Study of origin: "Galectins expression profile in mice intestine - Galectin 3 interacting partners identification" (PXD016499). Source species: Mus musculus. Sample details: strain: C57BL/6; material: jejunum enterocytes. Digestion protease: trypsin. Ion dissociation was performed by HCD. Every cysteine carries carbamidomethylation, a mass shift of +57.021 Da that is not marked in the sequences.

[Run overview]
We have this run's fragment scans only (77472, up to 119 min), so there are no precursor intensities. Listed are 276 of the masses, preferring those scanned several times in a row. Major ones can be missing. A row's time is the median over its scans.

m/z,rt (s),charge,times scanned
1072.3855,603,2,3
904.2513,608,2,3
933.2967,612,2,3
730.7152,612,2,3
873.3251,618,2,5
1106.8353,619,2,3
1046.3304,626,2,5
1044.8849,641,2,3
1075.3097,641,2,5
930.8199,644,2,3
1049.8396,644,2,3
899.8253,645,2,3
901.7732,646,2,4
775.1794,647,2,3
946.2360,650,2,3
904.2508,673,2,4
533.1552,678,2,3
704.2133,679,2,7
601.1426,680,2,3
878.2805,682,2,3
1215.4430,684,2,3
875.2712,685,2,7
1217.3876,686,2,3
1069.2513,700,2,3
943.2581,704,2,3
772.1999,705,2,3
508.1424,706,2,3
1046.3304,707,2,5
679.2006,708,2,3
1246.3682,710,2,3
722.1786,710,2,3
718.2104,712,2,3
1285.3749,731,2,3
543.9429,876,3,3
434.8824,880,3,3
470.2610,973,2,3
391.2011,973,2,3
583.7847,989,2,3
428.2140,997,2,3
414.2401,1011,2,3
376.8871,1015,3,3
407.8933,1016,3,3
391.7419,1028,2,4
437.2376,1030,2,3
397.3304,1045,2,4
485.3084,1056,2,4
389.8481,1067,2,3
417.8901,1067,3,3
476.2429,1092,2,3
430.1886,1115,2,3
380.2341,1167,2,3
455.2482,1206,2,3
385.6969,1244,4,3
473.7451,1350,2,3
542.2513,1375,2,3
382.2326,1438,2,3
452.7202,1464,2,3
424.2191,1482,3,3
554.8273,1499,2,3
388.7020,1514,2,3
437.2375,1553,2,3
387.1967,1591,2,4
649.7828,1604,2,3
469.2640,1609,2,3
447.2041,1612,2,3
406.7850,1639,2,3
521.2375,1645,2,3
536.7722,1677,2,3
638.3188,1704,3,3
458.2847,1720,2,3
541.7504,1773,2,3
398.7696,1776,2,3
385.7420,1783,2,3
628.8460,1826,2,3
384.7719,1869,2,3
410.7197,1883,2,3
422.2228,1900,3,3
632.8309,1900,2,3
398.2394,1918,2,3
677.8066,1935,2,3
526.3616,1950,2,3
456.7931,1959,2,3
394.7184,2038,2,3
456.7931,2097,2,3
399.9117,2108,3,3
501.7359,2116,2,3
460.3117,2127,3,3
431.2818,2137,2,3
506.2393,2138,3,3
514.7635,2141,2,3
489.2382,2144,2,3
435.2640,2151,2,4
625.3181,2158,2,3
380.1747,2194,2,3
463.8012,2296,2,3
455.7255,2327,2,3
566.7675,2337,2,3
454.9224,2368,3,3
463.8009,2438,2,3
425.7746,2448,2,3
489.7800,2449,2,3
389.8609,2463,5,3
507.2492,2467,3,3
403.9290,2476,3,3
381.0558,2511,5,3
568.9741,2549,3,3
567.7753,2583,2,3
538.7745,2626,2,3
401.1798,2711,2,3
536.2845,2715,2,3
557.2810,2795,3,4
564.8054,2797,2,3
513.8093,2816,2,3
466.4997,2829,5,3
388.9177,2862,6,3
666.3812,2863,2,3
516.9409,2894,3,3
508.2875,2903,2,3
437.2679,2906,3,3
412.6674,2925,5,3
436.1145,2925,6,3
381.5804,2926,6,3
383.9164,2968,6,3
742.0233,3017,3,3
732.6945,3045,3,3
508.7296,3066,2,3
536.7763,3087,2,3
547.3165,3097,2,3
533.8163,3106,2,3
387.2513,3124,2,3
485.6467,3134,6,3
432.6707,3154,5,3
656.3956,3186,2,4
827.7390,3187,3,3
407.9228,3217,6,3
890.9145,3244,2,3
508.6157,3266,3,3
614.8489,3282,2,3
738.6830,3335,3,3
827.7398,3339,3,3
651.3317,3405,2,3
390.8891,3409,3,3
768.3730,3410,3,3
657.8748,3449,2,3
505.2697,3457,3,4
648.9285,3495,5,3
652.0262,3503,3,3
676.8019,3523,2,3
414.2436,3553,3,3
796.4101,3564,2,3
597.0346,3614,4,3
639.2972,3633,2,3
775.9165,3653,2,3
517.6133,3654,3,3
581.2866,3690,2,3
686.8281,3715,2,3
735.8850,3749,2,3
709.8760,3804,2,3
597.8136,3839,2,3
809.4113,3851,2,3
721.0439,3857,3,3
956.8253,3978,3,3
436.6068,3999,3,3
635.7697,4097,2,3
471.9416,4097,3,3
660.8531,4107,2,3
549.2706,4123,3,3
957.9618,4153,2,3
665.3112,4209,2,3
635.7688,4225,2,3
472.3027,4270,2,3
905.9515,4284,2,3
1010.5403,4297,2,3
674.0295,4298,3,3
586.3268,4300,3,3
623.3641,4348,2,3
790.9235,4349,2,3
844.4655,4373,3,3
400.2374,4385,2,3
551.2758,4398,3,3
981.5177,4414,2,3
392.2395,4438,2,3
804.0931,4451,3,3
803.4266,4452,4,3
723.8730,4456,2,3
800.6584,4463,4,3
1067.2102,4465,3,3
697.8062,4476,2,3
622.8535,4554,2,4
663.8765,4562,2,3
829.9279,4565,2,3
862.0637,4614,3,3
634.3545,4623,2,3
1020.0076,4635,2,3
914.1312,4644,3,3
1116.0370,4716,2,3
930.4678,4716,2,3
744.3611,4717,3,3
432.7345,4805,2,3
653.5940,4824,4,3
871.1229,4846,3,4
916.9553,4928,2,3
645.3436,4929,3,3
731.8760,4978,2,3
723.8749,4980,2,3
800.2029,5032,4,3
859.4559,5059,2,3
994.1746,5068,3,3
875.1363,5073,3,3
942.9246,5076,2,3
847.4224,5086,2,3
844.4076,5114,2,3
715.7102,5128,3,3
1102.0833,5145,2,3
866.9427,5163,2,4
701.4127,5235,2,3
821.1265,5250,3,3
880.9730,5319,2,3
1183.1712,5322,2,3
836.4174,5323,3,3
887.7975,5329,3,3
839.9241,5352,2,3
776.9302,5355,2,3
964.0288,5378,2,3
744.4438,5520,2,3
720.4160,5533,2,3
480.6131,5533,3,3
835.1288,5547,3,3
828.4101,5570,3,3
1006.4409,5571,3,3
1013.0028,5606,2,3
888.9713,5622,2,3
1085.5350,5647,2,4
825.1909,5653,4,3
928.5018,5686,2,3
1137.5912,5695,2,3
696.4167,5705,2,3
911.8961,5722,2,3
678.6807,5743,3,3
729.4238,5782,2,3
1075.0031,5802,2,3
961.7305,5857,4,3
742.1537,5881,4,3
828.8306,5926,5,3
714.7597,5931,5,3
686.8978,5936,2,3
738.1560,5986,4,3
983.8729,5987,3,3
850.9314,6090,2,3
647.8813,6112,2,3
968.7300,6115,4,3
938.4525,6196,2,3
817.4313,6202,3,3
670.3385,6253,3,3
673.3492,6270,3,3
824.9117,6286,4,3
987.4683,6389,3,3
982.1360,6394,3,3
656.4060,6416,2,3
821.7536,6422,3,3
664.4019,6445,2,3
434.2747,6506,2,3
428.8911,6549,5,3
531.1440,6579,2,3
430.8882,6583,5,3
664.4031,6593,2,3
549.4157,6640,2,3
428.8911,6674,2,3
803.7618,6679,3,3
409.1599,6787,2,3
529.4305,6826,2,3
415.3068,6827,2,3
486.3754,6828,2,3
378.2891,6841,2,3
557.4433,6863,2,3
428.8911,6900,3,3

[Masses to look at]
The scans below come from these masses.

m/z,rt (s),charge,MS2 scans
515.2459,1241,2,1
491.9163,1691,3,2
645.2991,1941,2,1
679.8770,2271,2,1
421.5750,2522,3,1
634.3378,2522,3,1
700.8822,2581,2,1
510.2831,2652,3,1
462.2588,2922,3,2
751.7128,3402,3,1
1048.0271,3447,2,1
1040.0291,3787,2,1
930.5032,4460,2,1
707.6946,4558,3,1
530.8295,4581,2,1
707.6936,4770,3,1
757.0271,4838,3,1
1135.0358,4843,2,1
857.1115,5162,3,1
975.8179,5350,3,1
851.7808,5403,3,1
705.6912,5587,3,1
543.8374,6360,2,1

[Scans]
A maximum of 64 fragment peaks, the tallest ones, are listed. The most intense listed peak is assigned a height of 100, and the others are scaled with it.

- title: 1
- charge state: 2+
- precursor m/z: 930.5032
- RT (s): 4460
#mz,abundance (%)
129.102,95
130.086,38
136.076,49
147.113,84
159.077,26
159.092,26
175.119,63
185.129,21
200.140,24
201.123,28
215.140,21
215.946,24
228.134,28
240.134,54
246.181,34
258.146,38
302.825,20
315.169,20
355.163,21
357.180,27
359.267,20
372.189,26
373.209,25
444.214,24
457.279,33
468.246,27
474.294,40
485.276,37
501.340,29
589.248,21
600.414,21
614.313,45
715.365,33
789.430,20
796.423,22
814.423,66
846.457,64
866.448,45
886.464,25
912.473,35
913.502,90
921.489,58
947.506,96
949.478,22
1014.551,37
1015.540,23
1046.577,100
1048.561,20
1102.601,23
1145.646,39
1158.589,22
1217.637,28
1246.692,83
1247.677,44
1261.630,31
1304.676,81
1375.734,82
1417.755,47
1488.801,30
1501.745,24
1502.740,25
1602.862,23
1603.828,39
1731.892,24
Fragment ions: y1-H2O (129.102); y1-NH3 (130.086); y1 (147.113); internal TG (159.077); internal NI-CO (200.140); internal TV (201.123); internal NI (228.134); b2-H2O (240.134); y2 (246.181); b2 (258.146); b3-NH3 (355.163); internal ENI (357.180); y3 (359.267); b3 (372.189); a4 (457.279); b4-NH3 (468.246); y4 (474.294); b4 (485.276); b5 (614.313); b6 (715.365); y7 (789.430); b7-H2O (796.423); b7 (814.423); y8 (846.457); y16(2+) (866.448); b8 (913.502); prec-H2O(2+) (921.489); y9 (947.506); b9 (1014.551); y10 (1046.577); y11 (1145.646); b11 (1158.589); y12 (1246.692); y13 (1375.734); y14 (1488.801); b14 (1501.745); b14+i (1502.740); y15 (1602.862); y16 (1731.892)
Call: KENIETVVTGSLDDLVK (0.99)

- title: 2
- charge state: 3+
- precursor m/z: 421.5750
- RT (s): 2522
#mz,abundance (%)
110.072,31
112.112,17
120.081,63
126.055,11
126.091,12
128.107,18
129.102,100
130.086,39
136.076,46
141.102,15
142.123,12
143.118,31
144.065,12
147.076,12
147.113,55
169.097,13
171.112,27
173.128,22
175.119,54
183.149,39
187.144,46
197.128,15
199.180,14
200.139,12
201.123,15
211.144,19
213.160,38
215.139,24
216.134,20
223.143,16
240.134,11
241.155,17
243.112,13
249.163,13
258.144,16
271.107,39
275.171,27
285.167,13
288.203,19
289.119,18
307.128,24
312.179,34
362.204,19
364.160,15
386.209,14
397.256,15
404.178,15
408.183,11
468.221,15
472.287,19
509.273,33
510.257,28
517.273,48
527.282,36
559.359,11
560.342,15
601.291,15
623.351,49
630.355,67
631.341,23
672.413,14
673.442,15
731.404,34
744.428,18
Fragment ions: imm. H (110.072); y1-H2O (129.102); y1-NH3 (130.086); a1 (143.118); y1 (147.113); b1 (171.112); y5(2+) (312.179); internal PEH (364.160); y3 (397.256); b4-H2O (509.273); b4-NH3 (510.257); b4 (527.282); y5 (623.351)
Call: [+42.0106]-KQLDLPEHLK (0.30); none of these (0.70)

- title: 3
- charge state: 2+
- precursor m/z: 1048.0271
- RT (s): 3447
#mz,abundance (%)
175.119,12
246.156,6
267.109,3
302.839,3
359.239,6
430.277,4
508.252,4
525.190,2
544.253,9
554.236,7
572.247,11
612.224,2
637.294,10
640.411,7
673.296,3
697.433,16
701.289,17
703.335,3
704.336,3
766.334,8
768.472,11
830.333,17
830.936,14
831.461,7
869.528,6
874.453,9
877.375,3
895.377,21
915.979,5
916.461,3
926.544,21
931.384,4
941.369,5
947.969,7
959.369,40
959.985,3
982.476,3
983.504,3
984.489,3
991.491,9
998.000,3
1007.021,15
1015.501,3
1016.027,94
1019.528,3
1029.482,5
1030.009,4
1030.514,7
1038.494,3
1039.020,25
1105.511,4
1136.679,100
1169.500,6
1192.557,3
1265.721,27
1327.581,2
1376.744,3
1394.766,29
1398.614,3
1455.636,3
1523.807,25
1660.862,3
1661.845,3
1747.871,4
Fragment ions: y1 (175.119); y2 (246.156); internal HE (267.109); y3 (359.239); y4 (430.277); b5-CH4SO (508.252); internal HEEE (525.190); a5 (544.253); b5-H2O (554.236); b5 (572.247); b6-CH4SO (637.294); y6 (640.411); a6 (673.296); y7 (697.433); b6 (701.289); b7-CH4SO (766.334); y8 (768.472); b7 (830.333); y16(2+) (830.936); y9 (869.528); y17(2+) (874.453); b8-CH4SO (895.377); y10 (926.544); a8 (931.384); b8-H2O (941.369); y18(2+) (947.969); b8 (959.369); y19-H2O(2+) (982.476); y19(2+) (991.491); prec-CH4SO(2+) (1016.027); prec-H2O(2+) (1039.020); b10-CH4SO (1105.511); y12 (1136.679); b10 (1169.500); y13 (1265.721); b12 (1327.581); y14-H2O (1376.744); y14 (1394.766); b13 (1398.614); b14 (1455.636); y15 (1523.807); y16 (1660.862); y17 (1747.871)
Call: ISM[+15.9949]SHEEEPLGTAGPLALAR (0.99)

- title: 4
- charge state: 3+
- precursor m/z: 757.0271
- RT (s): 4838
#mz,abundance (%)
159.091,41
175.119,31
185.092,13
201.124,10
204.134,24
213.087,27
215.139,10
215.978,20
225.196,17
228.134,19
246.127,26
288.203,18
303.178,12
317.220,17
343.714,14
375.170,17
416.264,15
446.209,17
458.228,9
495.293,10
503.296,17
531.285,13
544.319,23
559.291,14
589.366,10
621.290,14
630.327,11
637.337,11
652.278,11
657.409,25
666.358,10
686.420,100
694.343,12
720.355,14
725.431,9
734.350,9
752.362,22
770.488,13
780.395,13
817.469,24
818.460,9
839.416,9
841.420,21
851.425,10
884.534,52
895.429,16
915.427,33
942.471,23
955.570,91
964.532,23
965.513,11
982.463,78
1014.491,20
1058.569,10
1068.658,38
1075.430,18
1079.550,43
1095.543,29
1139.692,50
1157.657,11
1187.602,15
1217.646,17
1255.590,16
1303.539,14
Fragment ions: imm. W (159.091); y2 (204.134); y3 (317.220); internal KDVD (458.228); y4 (503.296); b5 (637.337); y5 (666.358); b6-H2O (734.350); b6 (752.362); y6 (780.395); y7 (895.429); b7 (915.427); y8 (982.463); b8 (1014.491); y9 (1095.543); y10 (1255.590)
Call: FFKDVDYVCISDNYWLGK (0.99)
Likely also present: AGVM[+15.9949]ALANLLQIQR (2+, m/z 757.43): y1 (175.119); b3 (228.134); y2 (303.178); b4 (375.170); y3 (416.264); b5 (446.209); y4 (544.319); b6 (559.291); b7 (630.327); y6 (770.488); y7 (884.534); y8 (955.570); y9 (1068.658); y10 (1139.692)

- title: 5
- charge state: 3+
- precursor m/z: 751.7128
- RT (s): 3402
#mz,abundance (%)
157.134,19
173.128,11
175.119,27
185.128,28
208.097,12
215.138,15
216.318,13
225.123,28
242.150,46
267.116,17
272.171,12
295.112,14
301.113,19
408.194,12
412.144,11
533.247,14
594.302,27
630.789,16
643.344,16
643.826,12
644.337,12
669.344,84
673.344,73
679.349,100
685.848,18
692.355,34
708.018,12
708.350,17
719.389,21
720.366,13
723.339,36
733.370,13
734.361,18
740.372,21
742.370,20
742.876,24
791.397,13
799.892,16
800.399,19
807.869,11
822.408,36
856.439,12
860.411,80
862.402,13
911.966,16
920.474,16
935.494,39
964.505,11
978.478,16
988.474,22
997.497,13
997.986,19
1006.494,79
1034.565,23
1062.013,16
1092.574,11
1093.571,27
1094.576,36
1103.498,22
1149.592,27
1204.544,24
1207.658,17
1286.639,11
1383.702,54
Fragment ions: y1 (175.119); b2-NH3 (225.123); b2 (242.150); internal QGD (301.113); y4 (594.302); y10(2+) (643.826); y11(2+) (692.355); y5 (723.339); y12-NH3(2+) (734.361); y12(2+) (742.876); y13-NH3(2+) (791.397); y13(2+) (799.892); y13(2+)+i (800.399); y6 (822.408); y14(2+) (856.439); b16(2+) (911.966); y15(2+) (920.474); y7 (935.494); y17-H2O(2+) (997.497); y17-NH3(2+) (997.986); y17(2+) (1006.494); y8 (1034.565); y18-NH3(2+) (1062.013); y9 (1149.592); y10 (1286.639); y11 (1383.702)
Call: LQGDQINTPHDVLVEYQQR (0.99)

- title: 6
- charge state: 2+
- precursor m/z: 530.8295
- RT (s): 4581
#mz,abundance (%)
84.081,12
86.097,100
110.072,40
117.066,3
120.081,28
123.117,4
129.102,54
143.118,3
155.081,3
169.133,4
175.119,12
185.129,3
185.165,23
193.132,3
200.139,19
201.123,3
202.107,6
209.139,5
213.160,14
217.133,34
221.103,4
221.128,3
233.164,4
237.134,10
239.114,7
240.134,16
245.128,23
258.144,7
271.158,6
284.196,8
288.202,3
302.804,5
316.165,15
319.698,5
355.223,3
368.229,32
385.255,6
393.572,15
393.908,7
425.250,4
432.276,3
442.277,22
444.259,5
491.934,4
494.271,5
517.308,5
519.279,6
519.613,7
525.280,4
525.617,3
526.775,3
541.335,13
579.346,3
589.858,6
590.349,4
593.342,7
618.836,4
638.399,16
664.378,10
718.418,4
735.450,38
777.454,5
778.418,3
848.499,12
Fragment ions: imm. L/I (86.097); imm. F (120.081); y1 (175.119); a2 (185.165); b2 (213.160); b3 (284.196); y4 (517.308); y5 (664.378); y6 (777.454); y7 (848.499)
Call: VLALFQLTR (0.95)
Likely also present: GSLVHVKDTDIAVHTFLGIPFAKPPVGPLR (6+, m/z 531.14): b3 (258.144); y2 (288.202); y3 (385.255); y4 (442.277); b5 (494.271); b6 (593.342); y6 (638.399); y7 (735.450)

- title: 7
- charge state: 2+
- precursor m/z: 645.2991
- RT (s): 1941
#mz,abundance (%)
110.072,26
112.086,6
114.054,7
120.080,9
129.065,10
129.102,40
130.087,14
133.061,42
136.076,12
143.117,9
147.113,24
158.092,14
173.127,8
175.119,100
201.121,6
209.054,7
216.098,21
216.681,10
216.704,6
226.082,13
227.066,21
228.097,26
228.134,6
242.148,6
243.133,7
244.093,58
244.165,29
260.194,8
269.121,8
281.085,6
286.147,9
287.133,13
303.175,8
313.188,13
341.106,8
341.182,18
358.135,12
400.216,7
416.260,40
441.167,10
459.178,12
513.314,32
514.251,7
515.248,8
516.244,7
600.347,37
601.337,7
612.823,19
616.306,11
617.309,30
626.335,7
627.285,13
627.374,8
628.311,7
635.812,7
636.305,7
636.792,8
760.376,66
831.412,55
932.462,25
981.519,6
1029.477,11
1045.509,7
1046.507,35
Fragment ions: imm. R-NH3 (112.086); y1-NH3 (158.092); y1 (175.119); a2 (216.098); b2-H2O (226.082); b2-NH3 (227.066); internal LQ (242.148); b2 (244.093); y2-NH3 (286.147); internal NTA (287.133); y2 (303.175); b3-NH3 (341.106); b3 (358.135); y3 (416.260); b4-H2O (441.167); b4 (459.178); y4 (513.314); y9-NH3(2+) (515.248); y5 (600.347); prec-NH3(2+) (636.792); y6 (760.376); y7 (831.412); y8 (932.462); y9-NH3 (1029.477); y9 (1046.507)
Call: DQNTACSPLQR (0.99)

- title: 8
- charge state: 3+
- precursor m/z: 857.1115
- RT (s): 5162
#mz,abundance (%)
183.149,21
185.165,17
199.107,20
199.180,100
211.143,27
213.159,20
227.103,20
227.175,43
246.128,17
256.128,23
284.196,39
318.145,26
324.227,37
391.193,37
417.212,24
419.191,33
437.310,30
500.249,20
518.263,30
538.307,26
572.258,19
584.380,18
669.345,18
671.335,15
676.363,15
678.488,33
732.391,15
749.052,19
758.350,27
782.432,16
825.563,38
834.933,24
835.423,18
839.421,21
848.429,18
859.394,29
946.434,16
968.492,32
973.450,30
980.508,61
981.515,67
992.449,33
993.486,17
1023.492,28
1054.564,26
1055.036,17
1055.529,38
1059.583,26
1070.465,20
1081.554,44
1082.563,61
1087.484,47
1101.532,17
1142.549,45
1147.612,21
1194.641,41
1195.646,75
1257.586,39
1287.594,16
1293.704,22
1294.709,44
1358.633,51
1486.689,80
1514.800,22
Fragment ions: y4 (572.258); y5 (671.335); b12-H2O(2+) (676.363); b6 (678.488); y6 (758.350); b7 (825.563); y7 (859.394); y16(2+) (946.434); y8 (973.450); y9-CH4SO (1023.492); y9-NH3 (1070.465); y9 (1087.484)
Call: KLPILIFPEGTCINNTSVMM[+15.9949]FK (0.50); KLPILIFPEGTCINNTSVM[+15.9949]MFK (0.40)

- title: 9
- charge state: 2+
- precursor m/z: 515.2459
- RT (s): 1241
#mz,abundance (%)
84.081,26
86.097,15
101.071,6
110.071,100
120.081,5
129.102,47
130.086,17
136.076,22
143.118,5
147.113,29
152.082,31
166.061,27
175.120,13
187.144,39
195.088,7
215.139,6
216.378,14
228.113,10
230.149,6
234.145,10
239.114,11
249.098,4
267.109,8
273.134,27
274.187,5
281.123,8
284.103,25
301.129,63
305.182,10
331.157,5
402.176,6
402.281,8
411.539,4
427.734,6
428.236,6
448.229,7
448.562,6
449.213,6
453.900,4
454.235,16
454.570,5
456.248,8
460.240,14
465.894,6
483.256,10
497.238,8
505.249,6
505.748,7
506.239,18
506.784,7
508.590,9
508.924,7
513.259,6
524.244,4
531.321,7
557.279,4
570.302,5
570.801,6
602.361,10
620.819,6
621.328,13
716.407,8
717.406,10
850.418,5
Fragment ions: none
Call: unknown

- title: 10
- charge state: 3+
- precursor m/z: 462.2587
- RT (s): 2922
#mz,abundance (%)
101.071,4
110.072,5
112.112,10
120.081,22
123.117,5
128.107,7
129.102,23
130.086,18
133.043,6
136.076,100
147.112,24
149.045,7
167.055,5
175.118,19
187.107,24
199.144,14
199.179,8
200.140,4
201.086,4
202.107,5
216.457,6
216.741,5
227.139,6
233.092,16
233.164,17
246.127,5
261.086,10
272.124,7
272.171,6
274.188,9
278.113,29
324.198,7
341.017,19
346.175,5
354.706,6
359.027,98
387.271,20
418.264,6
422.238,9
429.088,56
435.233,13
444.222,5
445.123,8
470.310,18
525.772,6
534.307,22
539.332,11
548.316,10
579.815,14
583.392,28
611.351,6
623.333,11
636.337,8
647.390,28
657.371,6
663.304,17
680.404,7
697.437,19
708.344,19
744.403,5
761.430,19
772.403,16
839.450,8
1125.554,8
Fragment ions: imm. Q (101.071); a1 (112.112); y1-H2O (129.102); y1-NH3 (130.086); y1 (147.112); a2 (199.144); b2 (227.139); b6(2+) (354.706); y4 (418.264); b9-H2O(2+) (525.772); y10(2+) (579.815); b5 (611.351); y11(2+) (623.333); b7 (839.450)
Call: [+26.0157]-ISVREPMQTGIK (0.35); none of these (0.65)

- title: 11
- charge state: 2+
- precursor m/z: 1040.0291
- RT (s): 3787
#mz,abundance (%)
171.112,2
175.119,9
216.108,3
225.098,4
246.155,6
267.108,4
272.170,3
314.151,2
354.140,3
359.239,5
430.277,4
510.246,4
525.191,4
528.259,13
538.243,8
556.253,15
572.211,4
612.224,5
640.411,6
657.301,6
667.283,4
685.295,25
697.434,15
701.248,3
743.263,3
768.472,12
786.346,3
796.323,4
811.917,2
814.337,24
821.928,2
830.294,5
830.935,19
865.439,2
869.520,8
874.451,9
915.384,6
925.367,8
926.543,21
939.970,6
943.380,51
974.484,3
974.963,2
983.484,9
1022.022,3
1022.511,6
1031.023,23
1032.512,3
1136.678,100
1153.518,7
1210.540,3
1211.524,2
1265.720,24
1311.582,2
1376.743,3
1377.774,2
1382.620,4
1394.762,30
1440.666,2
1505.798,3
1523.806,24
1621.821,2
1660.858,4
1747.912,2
Relative to scan 3, the neutral mass is about 16.00 Da lighter. Shared peaks include scan 3's y10, y12, y13, y14, y15, y16, y16(2+) and y17(2+). Shifted by that mass: that scan's b5 to 556.253, b6 to 685.295, b7 to 814.337, b8 to 943.380, b10 to 1153.518.
Fragment ions: internal LG (171.112); y1 (175.119); internal SH (225.098); y2 (246.155); internal HE (267.108); b3-H2O (314.151); internal SHE (354.140); y3 (359.239); y4 (430.277); internal HEEE (525.191); a5 (528.259); b5-H2O (538.243); b5 (556.253); y6 (640.411); a6 (657.301); b6-H2O (667.283); b6 (685.295); y7 (697.434); y8 (768.472); a7 (786.346); b7-H2O (796.323); b7 (814.337); y16-H2O(2+) (821.928); y16(2+) (830.935); y17-H2O(2+) (865.439); y9 (869.520); y17(2+) (874.451); a8 (915.384); b8-H2O (925.367); y10 (926.543); y18(2+) (939.970); b8 (943.380); y19-H2O(2+) (974.484); y19(2+) (983.484); prec-H2O(2+) (1031.023); y12 (1136.678); b10 (1153.518); b11 (1210.540); y13 (1265.720); b12 (1311.582); y14-H2O (1376.743); b13 (1382.620); y14 (1394.762); y15-H2O (1505.798); y15 (1523.806); y16 (1660.858)
Call: ISMSHEEEPLGTAGPLALAR (0.99)

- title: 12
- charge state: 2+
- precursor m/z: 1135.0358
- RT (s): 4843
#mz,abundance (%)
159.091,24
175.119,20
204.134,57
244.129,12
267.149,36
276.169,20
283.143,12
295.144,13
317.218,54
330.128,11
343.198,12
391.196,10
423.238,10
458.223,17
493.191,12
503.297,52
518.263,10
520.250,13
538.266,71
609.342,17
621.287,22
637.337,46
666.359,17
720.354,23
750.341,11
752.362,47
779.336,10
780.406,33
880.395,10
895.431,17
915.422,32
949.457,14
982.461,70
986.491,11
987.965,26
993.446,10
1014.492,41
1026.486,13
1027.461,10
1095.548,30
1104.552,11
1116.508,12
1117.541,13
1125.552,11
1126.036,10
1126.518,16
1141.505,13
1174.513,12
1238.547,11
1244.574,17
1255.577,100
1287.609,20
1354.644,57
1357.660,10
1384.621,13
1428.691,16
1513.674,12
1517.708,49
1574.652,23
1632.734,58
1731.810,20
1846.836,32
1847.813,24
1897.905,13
The same neutral mass as scan 4, in a different charge state and at about the same time. Shared peaks include scan 4's y3, y4, y5, y6, y7, y8, y9 and y10.
Fragment ions: imm. W (159.091); y2 (204.134); internal KD (244.129); a2 (267.149); internal FK (276.169); b2 (295.144); y3 (317.218); internal DVD (330.128); internal KDV (343.198); internal FKD (391.196); b3 (423.238); internal KDVD (458.223); internal DVDY (493.191); y4 (503.297); b4-H2O (520.250); b4 (538.266); a5 (609.342); b5 (637.337); y5 (666.359); b6 (752.362); y6 (780.406); y7 (895.431); b7 (915.422); y8 (982.461); a8 (986.491); y16(2+) (987.965); b8 (1014.492); y9 (1095.548); prec-H2O(2+) (1126.036); prec-NH3(2+) (1126.518); b9 (1174.513); y10-NH3 (1238.547); y10 (1255.577); b10 (1287.609); y11 (1354.644); y12 (1517.708); y13 (1632.734); y14 (1731.810); y15 (1846.836)
Call: FFKDVDYVCISDNYWLGK (0.99)

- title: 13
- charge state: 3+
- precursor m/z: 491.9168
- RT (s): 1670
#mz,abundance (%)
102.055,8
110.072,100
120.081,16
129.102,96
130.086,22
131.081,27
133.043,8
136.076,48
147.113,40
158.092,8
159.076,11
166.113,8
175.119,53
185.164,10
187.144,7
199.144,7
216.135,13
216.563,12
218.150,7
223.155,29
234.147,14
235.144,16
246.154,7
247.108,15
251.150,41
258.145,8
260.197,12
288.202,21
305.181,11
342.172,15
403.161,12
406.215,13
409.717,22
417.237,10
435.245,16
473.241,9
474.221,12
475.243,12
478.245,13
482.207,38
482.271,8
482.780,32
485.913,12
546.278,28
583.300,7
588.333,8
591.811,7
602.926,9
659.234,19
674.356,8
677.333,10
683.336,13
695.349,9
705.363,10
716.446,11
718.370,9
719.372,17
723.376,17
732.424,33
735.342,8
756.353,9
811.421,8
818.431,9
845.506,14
Fragment ions: imm. H (110.072); imm. F (120.081); imm. Y (136.076); y1-NH3 (158.092); y2(2+) (166.113); y1 (175.119); b3-NH3 (403.161); y7(2+) (409.717); y8(2+) (478.245); prec-H2O(3+) (485.913); y10-NH3(2+) (583.300); y10(2+) (591.811); y7 (818.431)
Call: QYQVHPAFGDRR (0.90)

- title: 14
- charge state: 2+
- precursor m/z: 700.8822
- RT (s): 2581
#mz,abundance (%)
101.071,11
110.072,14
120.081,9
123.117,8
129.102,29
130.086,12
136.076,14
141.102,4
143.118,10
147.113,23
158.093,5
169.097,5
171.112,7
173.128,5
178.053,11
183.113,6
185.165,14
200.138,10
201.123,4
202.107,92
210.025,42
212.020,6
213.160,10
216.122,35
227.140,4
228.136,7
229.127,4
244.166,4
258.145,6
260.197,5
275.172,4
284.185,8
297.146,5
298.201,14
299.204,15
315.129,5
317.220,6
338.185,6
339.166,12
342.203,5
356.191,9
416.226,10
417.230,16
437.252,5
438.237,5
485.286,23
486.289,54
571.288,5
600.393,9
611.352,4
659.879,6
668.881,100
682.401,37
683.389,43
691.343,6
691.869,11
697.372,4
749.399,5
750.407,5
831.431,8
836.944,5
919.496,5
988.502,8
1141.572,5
Fragment ions: imm. Q (101.071); y1-H2O (129.102); y1-NH3 (130.086); y1 (147.113); b2 (227.140); y2 (260.197); y3 (317.220); b10(2+) (571.288); b5 (611.352); prec-CH4SO(2+) (668.881); prec-H2O(2+) (691.869); b8-CH4SO (919.496); b10 (1141.572)
Call: [+26.0157]-ISVREPM[+15.9949]QTGIK (0.30); none of these (0.70)

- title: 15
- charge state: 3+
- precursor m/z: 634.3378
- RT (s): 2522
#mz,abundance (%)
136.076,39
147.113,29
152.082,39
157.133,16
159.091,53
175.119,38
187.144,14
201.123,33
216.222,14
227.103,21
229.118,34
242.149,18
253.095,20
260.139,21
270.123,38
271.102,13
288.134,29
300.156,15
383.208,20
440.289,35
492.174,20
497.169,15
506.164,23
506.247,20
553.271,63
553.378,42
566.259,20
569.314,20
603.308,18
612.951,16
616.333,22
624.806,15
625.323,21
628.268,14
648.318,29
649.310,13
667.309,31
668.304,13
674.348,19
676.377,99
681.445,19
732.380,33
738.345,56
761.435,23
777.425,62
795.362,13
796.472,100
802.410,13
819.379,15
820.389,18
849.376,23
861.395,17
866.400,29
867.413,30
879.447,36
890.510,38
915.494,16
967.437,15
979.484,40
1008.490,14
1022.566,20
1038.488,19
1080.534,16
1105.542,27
Fragment ions: imm. Y (136.076); y1 (147.113); b4 (440.289); y8(2+) (553.271); b5 (553.378); y4 (569.314); b6 (681.445); y5 (732.380); b7 (796.472); y6 (879.447); y7 (1008.490); b9 (1022.566); y8 (1105.542)
Call: RVALLQDPEFYEHRK (0.99)

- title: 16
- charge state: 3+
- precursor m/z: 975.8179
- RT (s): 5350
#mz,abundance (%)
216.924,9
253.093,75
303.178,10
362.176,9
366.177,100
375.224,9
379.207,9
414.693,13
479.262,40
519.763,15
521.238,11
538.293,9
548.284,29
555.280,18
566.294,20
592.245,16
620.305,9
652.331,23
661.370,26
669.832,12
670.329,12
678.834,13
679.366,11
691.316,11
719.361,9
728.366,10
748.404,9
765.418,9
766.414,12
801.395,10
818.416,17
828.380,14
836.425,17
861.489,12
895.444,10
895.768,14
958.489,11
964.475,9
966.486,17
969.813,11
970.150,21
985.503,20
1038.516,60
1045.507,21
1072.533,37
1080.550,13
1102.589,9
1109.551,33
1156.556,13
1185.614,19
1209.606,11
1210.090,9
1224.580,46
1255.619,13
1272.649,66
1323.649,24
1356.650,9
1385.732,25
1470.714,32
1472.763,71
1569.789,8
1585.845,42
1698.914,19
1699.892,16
Fragment ions: y2 (303.178); b7(2+) (362.176); b3 (379.207); y6(2+) (414.693); y8(2+) (519.763); internal PFFE (521.238); y9(2+) (555.280); y4 (592.245); internal PFFEV (620.305); b12-H2O(2+) (669.832); b12-H2O(2+)+i (670.329); b12(2+) (678.834); y5 (691.316); b13-H2O(2+) (719.361); b13(2+) (728.366); b8-H2O (818.416); y6 (828.380); b8 (836.425); prec-H2O(3+) (969.813); prec-NH3(3+) (970.150); y8 (1038.516); y17(2+) (1045.507); b10 (1080.550); y9 (1109.551); y21(2+) (1209.606); y10 (1224.580); y11 (1323.649); b12 (1356.650); y12 (1470.714); y13 (1569.789)
Call: QIHEGASLPFFEVFVDAPLHVCEQR (0.99)
Likely also present: DHLLSISLSGYINYLDK (2+, m/z 976.01): b2 (253.093); b3 (366.177); y3 (375.224); b4 (479.262); b5 (566.294); y5 (652.331); y6 (765.418); b7 (766.414); y8 (985.503); y9 (1072.533); y10 (1185.614); y11 (1272.649); y12 (1385.732); y13 (1472.763); y14 (1585.845)

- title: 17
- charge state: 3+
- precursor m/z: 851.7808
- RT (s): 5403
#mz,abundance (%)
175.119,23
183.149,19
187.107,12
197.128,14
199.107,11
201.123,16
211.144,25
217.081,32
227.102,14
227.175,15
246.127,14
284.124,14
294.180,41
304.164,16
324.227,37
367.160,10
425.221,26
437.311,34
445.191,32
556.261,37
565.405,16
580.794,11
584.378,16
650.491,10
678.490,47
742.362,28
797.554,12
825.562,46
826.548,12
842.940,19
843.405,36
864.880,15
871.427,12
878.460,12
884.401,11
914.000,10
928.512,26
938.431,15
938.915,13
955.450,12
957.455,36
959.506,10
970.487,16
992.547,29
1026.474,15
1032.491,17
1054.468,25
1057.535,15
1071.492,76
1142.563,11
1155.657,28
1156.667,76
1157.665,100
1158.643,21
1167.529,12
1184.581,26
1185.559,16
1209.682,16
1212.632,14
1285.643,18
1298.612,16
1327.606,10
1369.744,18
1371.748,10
Fragment ions: internal PEG (284.124); y2 (294.180); internal LPI (324.227); y3 (425.221); internal LPIL (437.311); y4 (556.261); b5 (565.405); internal PILIF (584.378); a6 (650.491); b6 (678.490); y6 (742.362); b7 (825.562); y7 (843.405); y15(2+) (864.880); y16(2+) (938.431); y8 (957.455); y9-NH3 (1054.468); y9 (1071.492); y10 (1184.581); b12 (1369.744)
Call: KLPILIFPEGTCINNTSVMMFK (0.99)

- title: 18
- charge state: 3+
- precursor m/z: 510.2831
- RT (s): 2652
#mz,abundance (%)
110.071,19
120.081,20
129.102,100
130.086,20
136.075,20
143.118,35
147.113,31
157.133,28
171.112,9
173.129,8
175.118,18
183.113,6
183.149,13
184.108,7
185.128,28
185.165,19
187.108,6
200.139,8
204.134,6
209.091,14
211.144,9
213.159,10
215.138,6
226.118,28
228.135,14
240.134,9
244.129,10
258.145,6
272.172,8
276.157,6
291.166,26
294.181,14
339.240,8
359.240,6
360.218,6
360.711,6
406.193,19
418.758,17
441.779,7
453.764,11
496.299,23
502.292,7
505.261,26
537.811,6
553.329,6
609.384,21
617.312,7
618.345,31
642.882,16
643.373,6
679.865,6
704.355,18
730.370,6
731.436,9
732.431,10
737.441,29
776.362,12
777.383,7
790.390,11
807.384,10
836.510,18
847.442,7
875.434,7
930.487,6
Fragment ions: y1-H2O (129.102); y1-NH3 (130.086); a2 (143.118); y1 (147.113); b2 (171.112); y2-H2O (258.145); y2 (276.157); y12(2+) (679.865); y7 (790.390)
Call: GLNLNKVGIQTDEK (0.90)
Likely also present: ALVQLHLAR (2+, m/z 510.82): y1 (175.118); b2 (185.128); y3 (359.240); y4 (496.299); y5 (609.384); y6 (737.441); y7 (836.510)

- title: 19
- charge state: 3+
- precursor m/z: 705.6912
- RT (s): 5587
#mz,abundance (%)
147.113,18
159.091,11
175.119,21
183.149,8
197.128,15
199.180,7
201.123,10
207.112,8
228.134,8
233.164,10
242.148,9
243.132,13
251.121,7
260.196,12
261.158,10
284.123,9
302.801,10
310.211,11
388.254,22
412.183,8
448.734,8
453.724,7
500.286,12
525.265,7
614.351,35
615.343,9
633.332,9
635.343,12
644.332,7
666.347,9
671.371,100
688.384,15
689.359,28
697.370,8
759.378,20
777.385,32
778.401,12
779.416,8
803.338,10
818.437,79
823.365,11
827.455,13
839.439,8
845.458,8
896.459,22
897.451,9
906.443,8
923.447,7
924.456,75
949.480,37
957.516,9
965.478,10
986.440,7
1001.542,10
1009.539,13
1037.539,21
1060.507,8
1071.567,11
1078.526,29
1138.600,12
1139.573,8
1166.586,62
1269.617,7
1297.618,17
Fragment ions: y1 (147.113); internal FI-CO (233.164); internal GAL (242.148); internal LE (243.132); y2 (260.196); internal FI (261.158); internal GPE (284.123); y4 (388.254); b8-H2O(2+) (453.724); y6 (614.351); b5 (633.332); y7 (671.371); b7-H2O (759.378); b7 (777.385); y8 (818.437); a8 (896.459); b8-H2O (906.443); b8 (924.456); y9 (949.480); a9 (1009.539); b9 (1037.539); y10-H2O (1060.507); y10 (1078.526); b10 (1166.586); b11 (1297.618)
Call: SREFIGSFLEMFGPEGALK (0.99)

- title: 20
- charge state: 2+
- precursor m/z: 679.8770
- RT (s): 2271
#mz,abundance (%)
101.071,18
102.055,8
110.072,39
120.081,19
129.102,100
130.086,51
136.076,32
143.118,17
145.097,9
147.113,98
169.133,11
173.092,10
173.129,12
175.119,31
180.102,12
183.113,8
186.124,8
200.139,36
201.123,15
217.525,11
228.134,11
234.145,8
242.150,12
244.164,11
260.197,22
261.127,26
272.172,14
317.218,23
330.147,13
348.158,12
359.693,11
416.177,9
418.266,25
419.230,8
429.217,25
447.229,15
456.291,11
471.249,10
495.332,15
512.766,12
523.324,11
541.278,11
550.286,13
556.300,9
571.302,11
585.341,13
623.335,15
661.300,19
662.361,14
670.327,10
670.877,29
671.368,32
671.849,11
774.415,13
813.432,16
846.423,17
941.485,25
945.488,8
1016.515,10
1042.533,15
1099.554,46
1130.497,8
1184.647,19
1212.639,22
Fragment ions: imm. Q (101.071); imm. E (102.055); y1-H2O (129.102); y1-NH3 (130.086); y1 (147.113); a2 (173.129); b2-H2O (183.113); b2 (201.123); y2 (260.197); y3 (317.218); y4 (418.266); b4 (456.291); b8(2+) (471.249); b9-H2O(2+) (512.766); b10-H2O(2+) (541.278); b10(2+) (550.286); y10-NH3(2+) (571.302); b5 (585.341); y11(2+) (623.335); prec-H2O(2+) (670.877); prec-NH3(2+) (671.368); y7 (774.415); b7 (813.432); b8 (941.485); b9 (1042.533); b10 (1099.554); a11 (1184.647); b11 (1212.639)
Call: ISVREPMQTGIK (0.99)

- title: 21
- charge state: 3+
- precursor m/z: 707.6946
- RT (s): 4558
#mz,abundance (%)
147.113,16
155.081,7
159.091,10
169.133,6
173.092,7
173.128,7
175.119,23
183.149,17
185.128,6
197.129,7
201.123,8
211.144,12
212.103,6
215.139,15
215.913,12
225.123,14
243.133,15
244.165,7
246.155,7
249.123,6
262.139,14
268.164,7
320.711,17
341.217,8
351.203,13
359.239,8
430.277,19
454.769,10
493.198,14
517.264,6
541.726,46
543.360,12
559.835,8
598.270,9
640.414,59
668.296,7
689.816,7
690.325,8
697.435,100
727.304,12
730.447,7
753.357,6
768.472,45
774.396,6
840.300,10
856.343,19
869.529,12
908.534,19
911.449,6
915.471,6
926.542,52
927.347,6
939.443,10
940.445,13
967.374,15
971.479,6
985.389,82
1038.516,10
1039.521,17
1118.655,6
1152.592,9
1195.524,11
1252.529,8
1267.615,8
Compared with scan 11, this peptide measures about 42.02 Da heavier. Shared peaks include that scan's y2, y3, y4, y6, y7, y8, y9 and y10. Moved by the same mass: that scan's b5 to 598.270, b6 to 727.304, b7 to 856.343, b8 to 985.389, b10 to 1195.524.
Fragment ions: internal GP (155.081); internal TA (173.092); y1 (175.119); internal PL-CO (183.149); internal LA (185.128); internal PL (211.144); a2 (215.139); b2-H2O (225.123); b2 (243.133); y2 (246.155); internal PLG (268.164); y6(2+) (320.711); y3 (359.239); y4 (430.277); y10-H2O(2+) (454.769); b8(2+) (493.198); b9(2+) (541.726); y5 (543.360); y12-H2O(2+) (559.835); b5 (598.270); y6 (640.414); b12-H2O(2+) (668.296); y7 (697.435); b6 (727.304); y8 (768.472); b7 (856.343); y9 (869.529); y10-H2O (908.534); y10 (926.542); b8-H2O (967.374); b8 (985.389); y12-H2O (1118.655); b10 (1195.524)
Call: [+42.0106]-ISMSHEEEPLGTAGPLALAR (0.85); none of these (0.15)

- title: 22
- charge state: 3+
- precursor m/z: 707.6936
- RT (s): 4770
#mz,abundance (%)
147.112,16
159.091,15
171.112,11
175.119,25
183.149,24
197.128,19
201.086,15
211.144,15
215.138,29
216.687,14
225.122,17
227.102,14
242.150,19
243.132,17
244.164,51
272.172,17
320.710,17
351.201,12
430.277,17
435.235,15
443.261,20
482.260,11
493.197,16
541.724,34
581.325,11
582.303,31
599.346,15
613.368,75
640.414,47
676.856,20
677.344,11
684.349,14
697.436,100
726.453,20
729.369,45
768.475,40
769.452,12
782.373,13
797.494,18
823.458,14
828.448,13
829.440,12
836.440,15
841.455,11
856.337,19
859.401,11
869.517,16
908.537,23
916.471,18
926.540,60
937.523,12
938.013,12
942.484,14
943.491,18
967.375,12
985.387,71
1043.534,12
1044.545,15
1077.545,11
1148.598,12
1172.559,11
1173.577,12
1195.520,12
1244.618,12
The same precursor as scan 21, but 4 min later. The peaks in common include that scan's y1, y4, y6, y6(2+), y7, y8, y9 and y10.
Fragment ions: internal LG (171.112); y1 (175.119); internal PL-CO (183.149); internal PL (211.144); a2 (215.138); b2-H2O (225.122); internal EP (227.102); b2 (243.132); y6(2+) (320.710); y4 (430.277); b8(2+) (493.197); b9(2+) (541.724); y6 (640.414); y7 (697.436); y8 (768.475); b7 (856.337); y9 (869.517); y10-H2O (908.537); y10 (926.540); b8-H2O (967.375); b8 (985.387); b10 (1195.520)
Call: [+42.0106]-ISMSHEEEPLGTAGPLALAR (0.75); none of these (0.25)

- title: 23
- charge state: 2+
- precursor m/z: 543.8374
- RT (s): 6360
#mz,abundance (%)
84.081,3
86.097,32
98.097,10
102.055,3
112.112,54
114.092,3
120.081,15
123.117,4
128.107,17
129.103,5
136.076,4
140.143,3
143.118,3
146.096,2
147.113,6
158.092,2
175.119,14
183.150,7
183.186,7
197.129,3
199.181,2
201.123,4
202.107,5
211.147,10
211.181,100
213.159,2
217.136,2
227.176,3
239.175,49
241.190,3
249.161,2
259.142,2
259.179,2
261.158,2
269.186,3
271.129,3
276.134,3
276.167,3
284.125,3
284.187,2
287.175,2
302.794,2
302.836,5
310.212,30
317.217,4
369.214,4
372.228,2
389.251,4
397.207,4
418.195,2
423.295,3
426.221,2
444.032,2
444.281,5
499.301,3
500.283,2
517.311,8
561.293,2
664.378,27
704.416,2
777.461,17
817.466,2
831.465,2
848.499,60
Against scan 6, the neutral mass is about 26.02 Da heavier. The peaks in common include that scan's y1, y4, y5, y6 and y7. Shifted by that mass: that scan's b2 to 239.175, b3 to 310.212.
Fragment ions: imm. L/I (86.097); a1 (98.097); imm. F (120.081); y1-NH3 (158.092); y1 (175.119); a2 (211.181); b2 (239.175); y2-NH3 (259.142); internal LF (261.158); internal FQ (276.134); y2 (276.167); b3 (310.212); y3-NH3 (372.228); y3 (389.251); b4 (423.295); y4-H2O (499.301); y4-NH3 (500.283); y4 (517.311); y5 (664.378); y6 (777.461); y7-NH3 (831.465); y7 (848.499)
Call: [+26.0157]-VLALFQLTR (0.85); none of these (0.15)

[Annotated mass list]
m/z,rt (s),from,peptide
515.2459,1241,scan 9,not assigned
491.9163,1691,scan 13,QYQVHPAFGDRR
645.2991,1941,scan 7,DQNTACSPLQR
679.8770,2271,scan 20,ISVREPMQTGIK
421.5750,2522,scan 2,[+42.0106]-KQLDLPEHLK (only a guess)
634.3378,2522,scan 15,RVALLQDPEFYEHRK
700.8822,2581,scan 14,[+26.0157]-ISVREPM[+15.9949]QTGIK (only a guess)
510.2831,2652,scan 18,GLNLNKVGIQTDEK
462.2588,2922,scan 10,[+26.0157]-ISVREPMQTGIK (only a guess)
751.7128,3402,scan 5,LQGDQINTPHDVLVEYQQR
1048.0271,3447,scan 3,ISM[+15.9949]SHEEEPLGTAGPLALAR
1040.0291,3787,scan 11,ISMSHEEEPLGTAGPLALAR
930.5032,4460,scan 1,KENIETVVTGSLDDLVK
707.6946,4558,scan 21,[+42.0106]-ISMSHEEEPLGTAGPLALAR
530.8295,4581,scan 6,VLALFQLTR
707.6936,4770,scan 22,[+42.0106]-ISMSHEEEPLGTAGPLALAR (uncertain)
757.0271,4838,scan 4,FFKDVDYVCISDNYWLGK
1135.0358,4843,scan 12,FFKDVDYVCISDNYWLGK
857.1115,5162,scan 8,KLPILIFPEGTCINNTSVMM[+15.9949]FK (site uncertain)
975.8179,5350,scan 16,QIHEGASLPFFEVFVDAPLHVCEQR
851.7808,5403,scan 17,KLPILIFPEGTCINNTSVMMFK
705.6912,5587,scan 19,SREFIGSFLEMFGPEGALK
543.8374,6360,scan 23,[+26.0157]-VLALFQLTR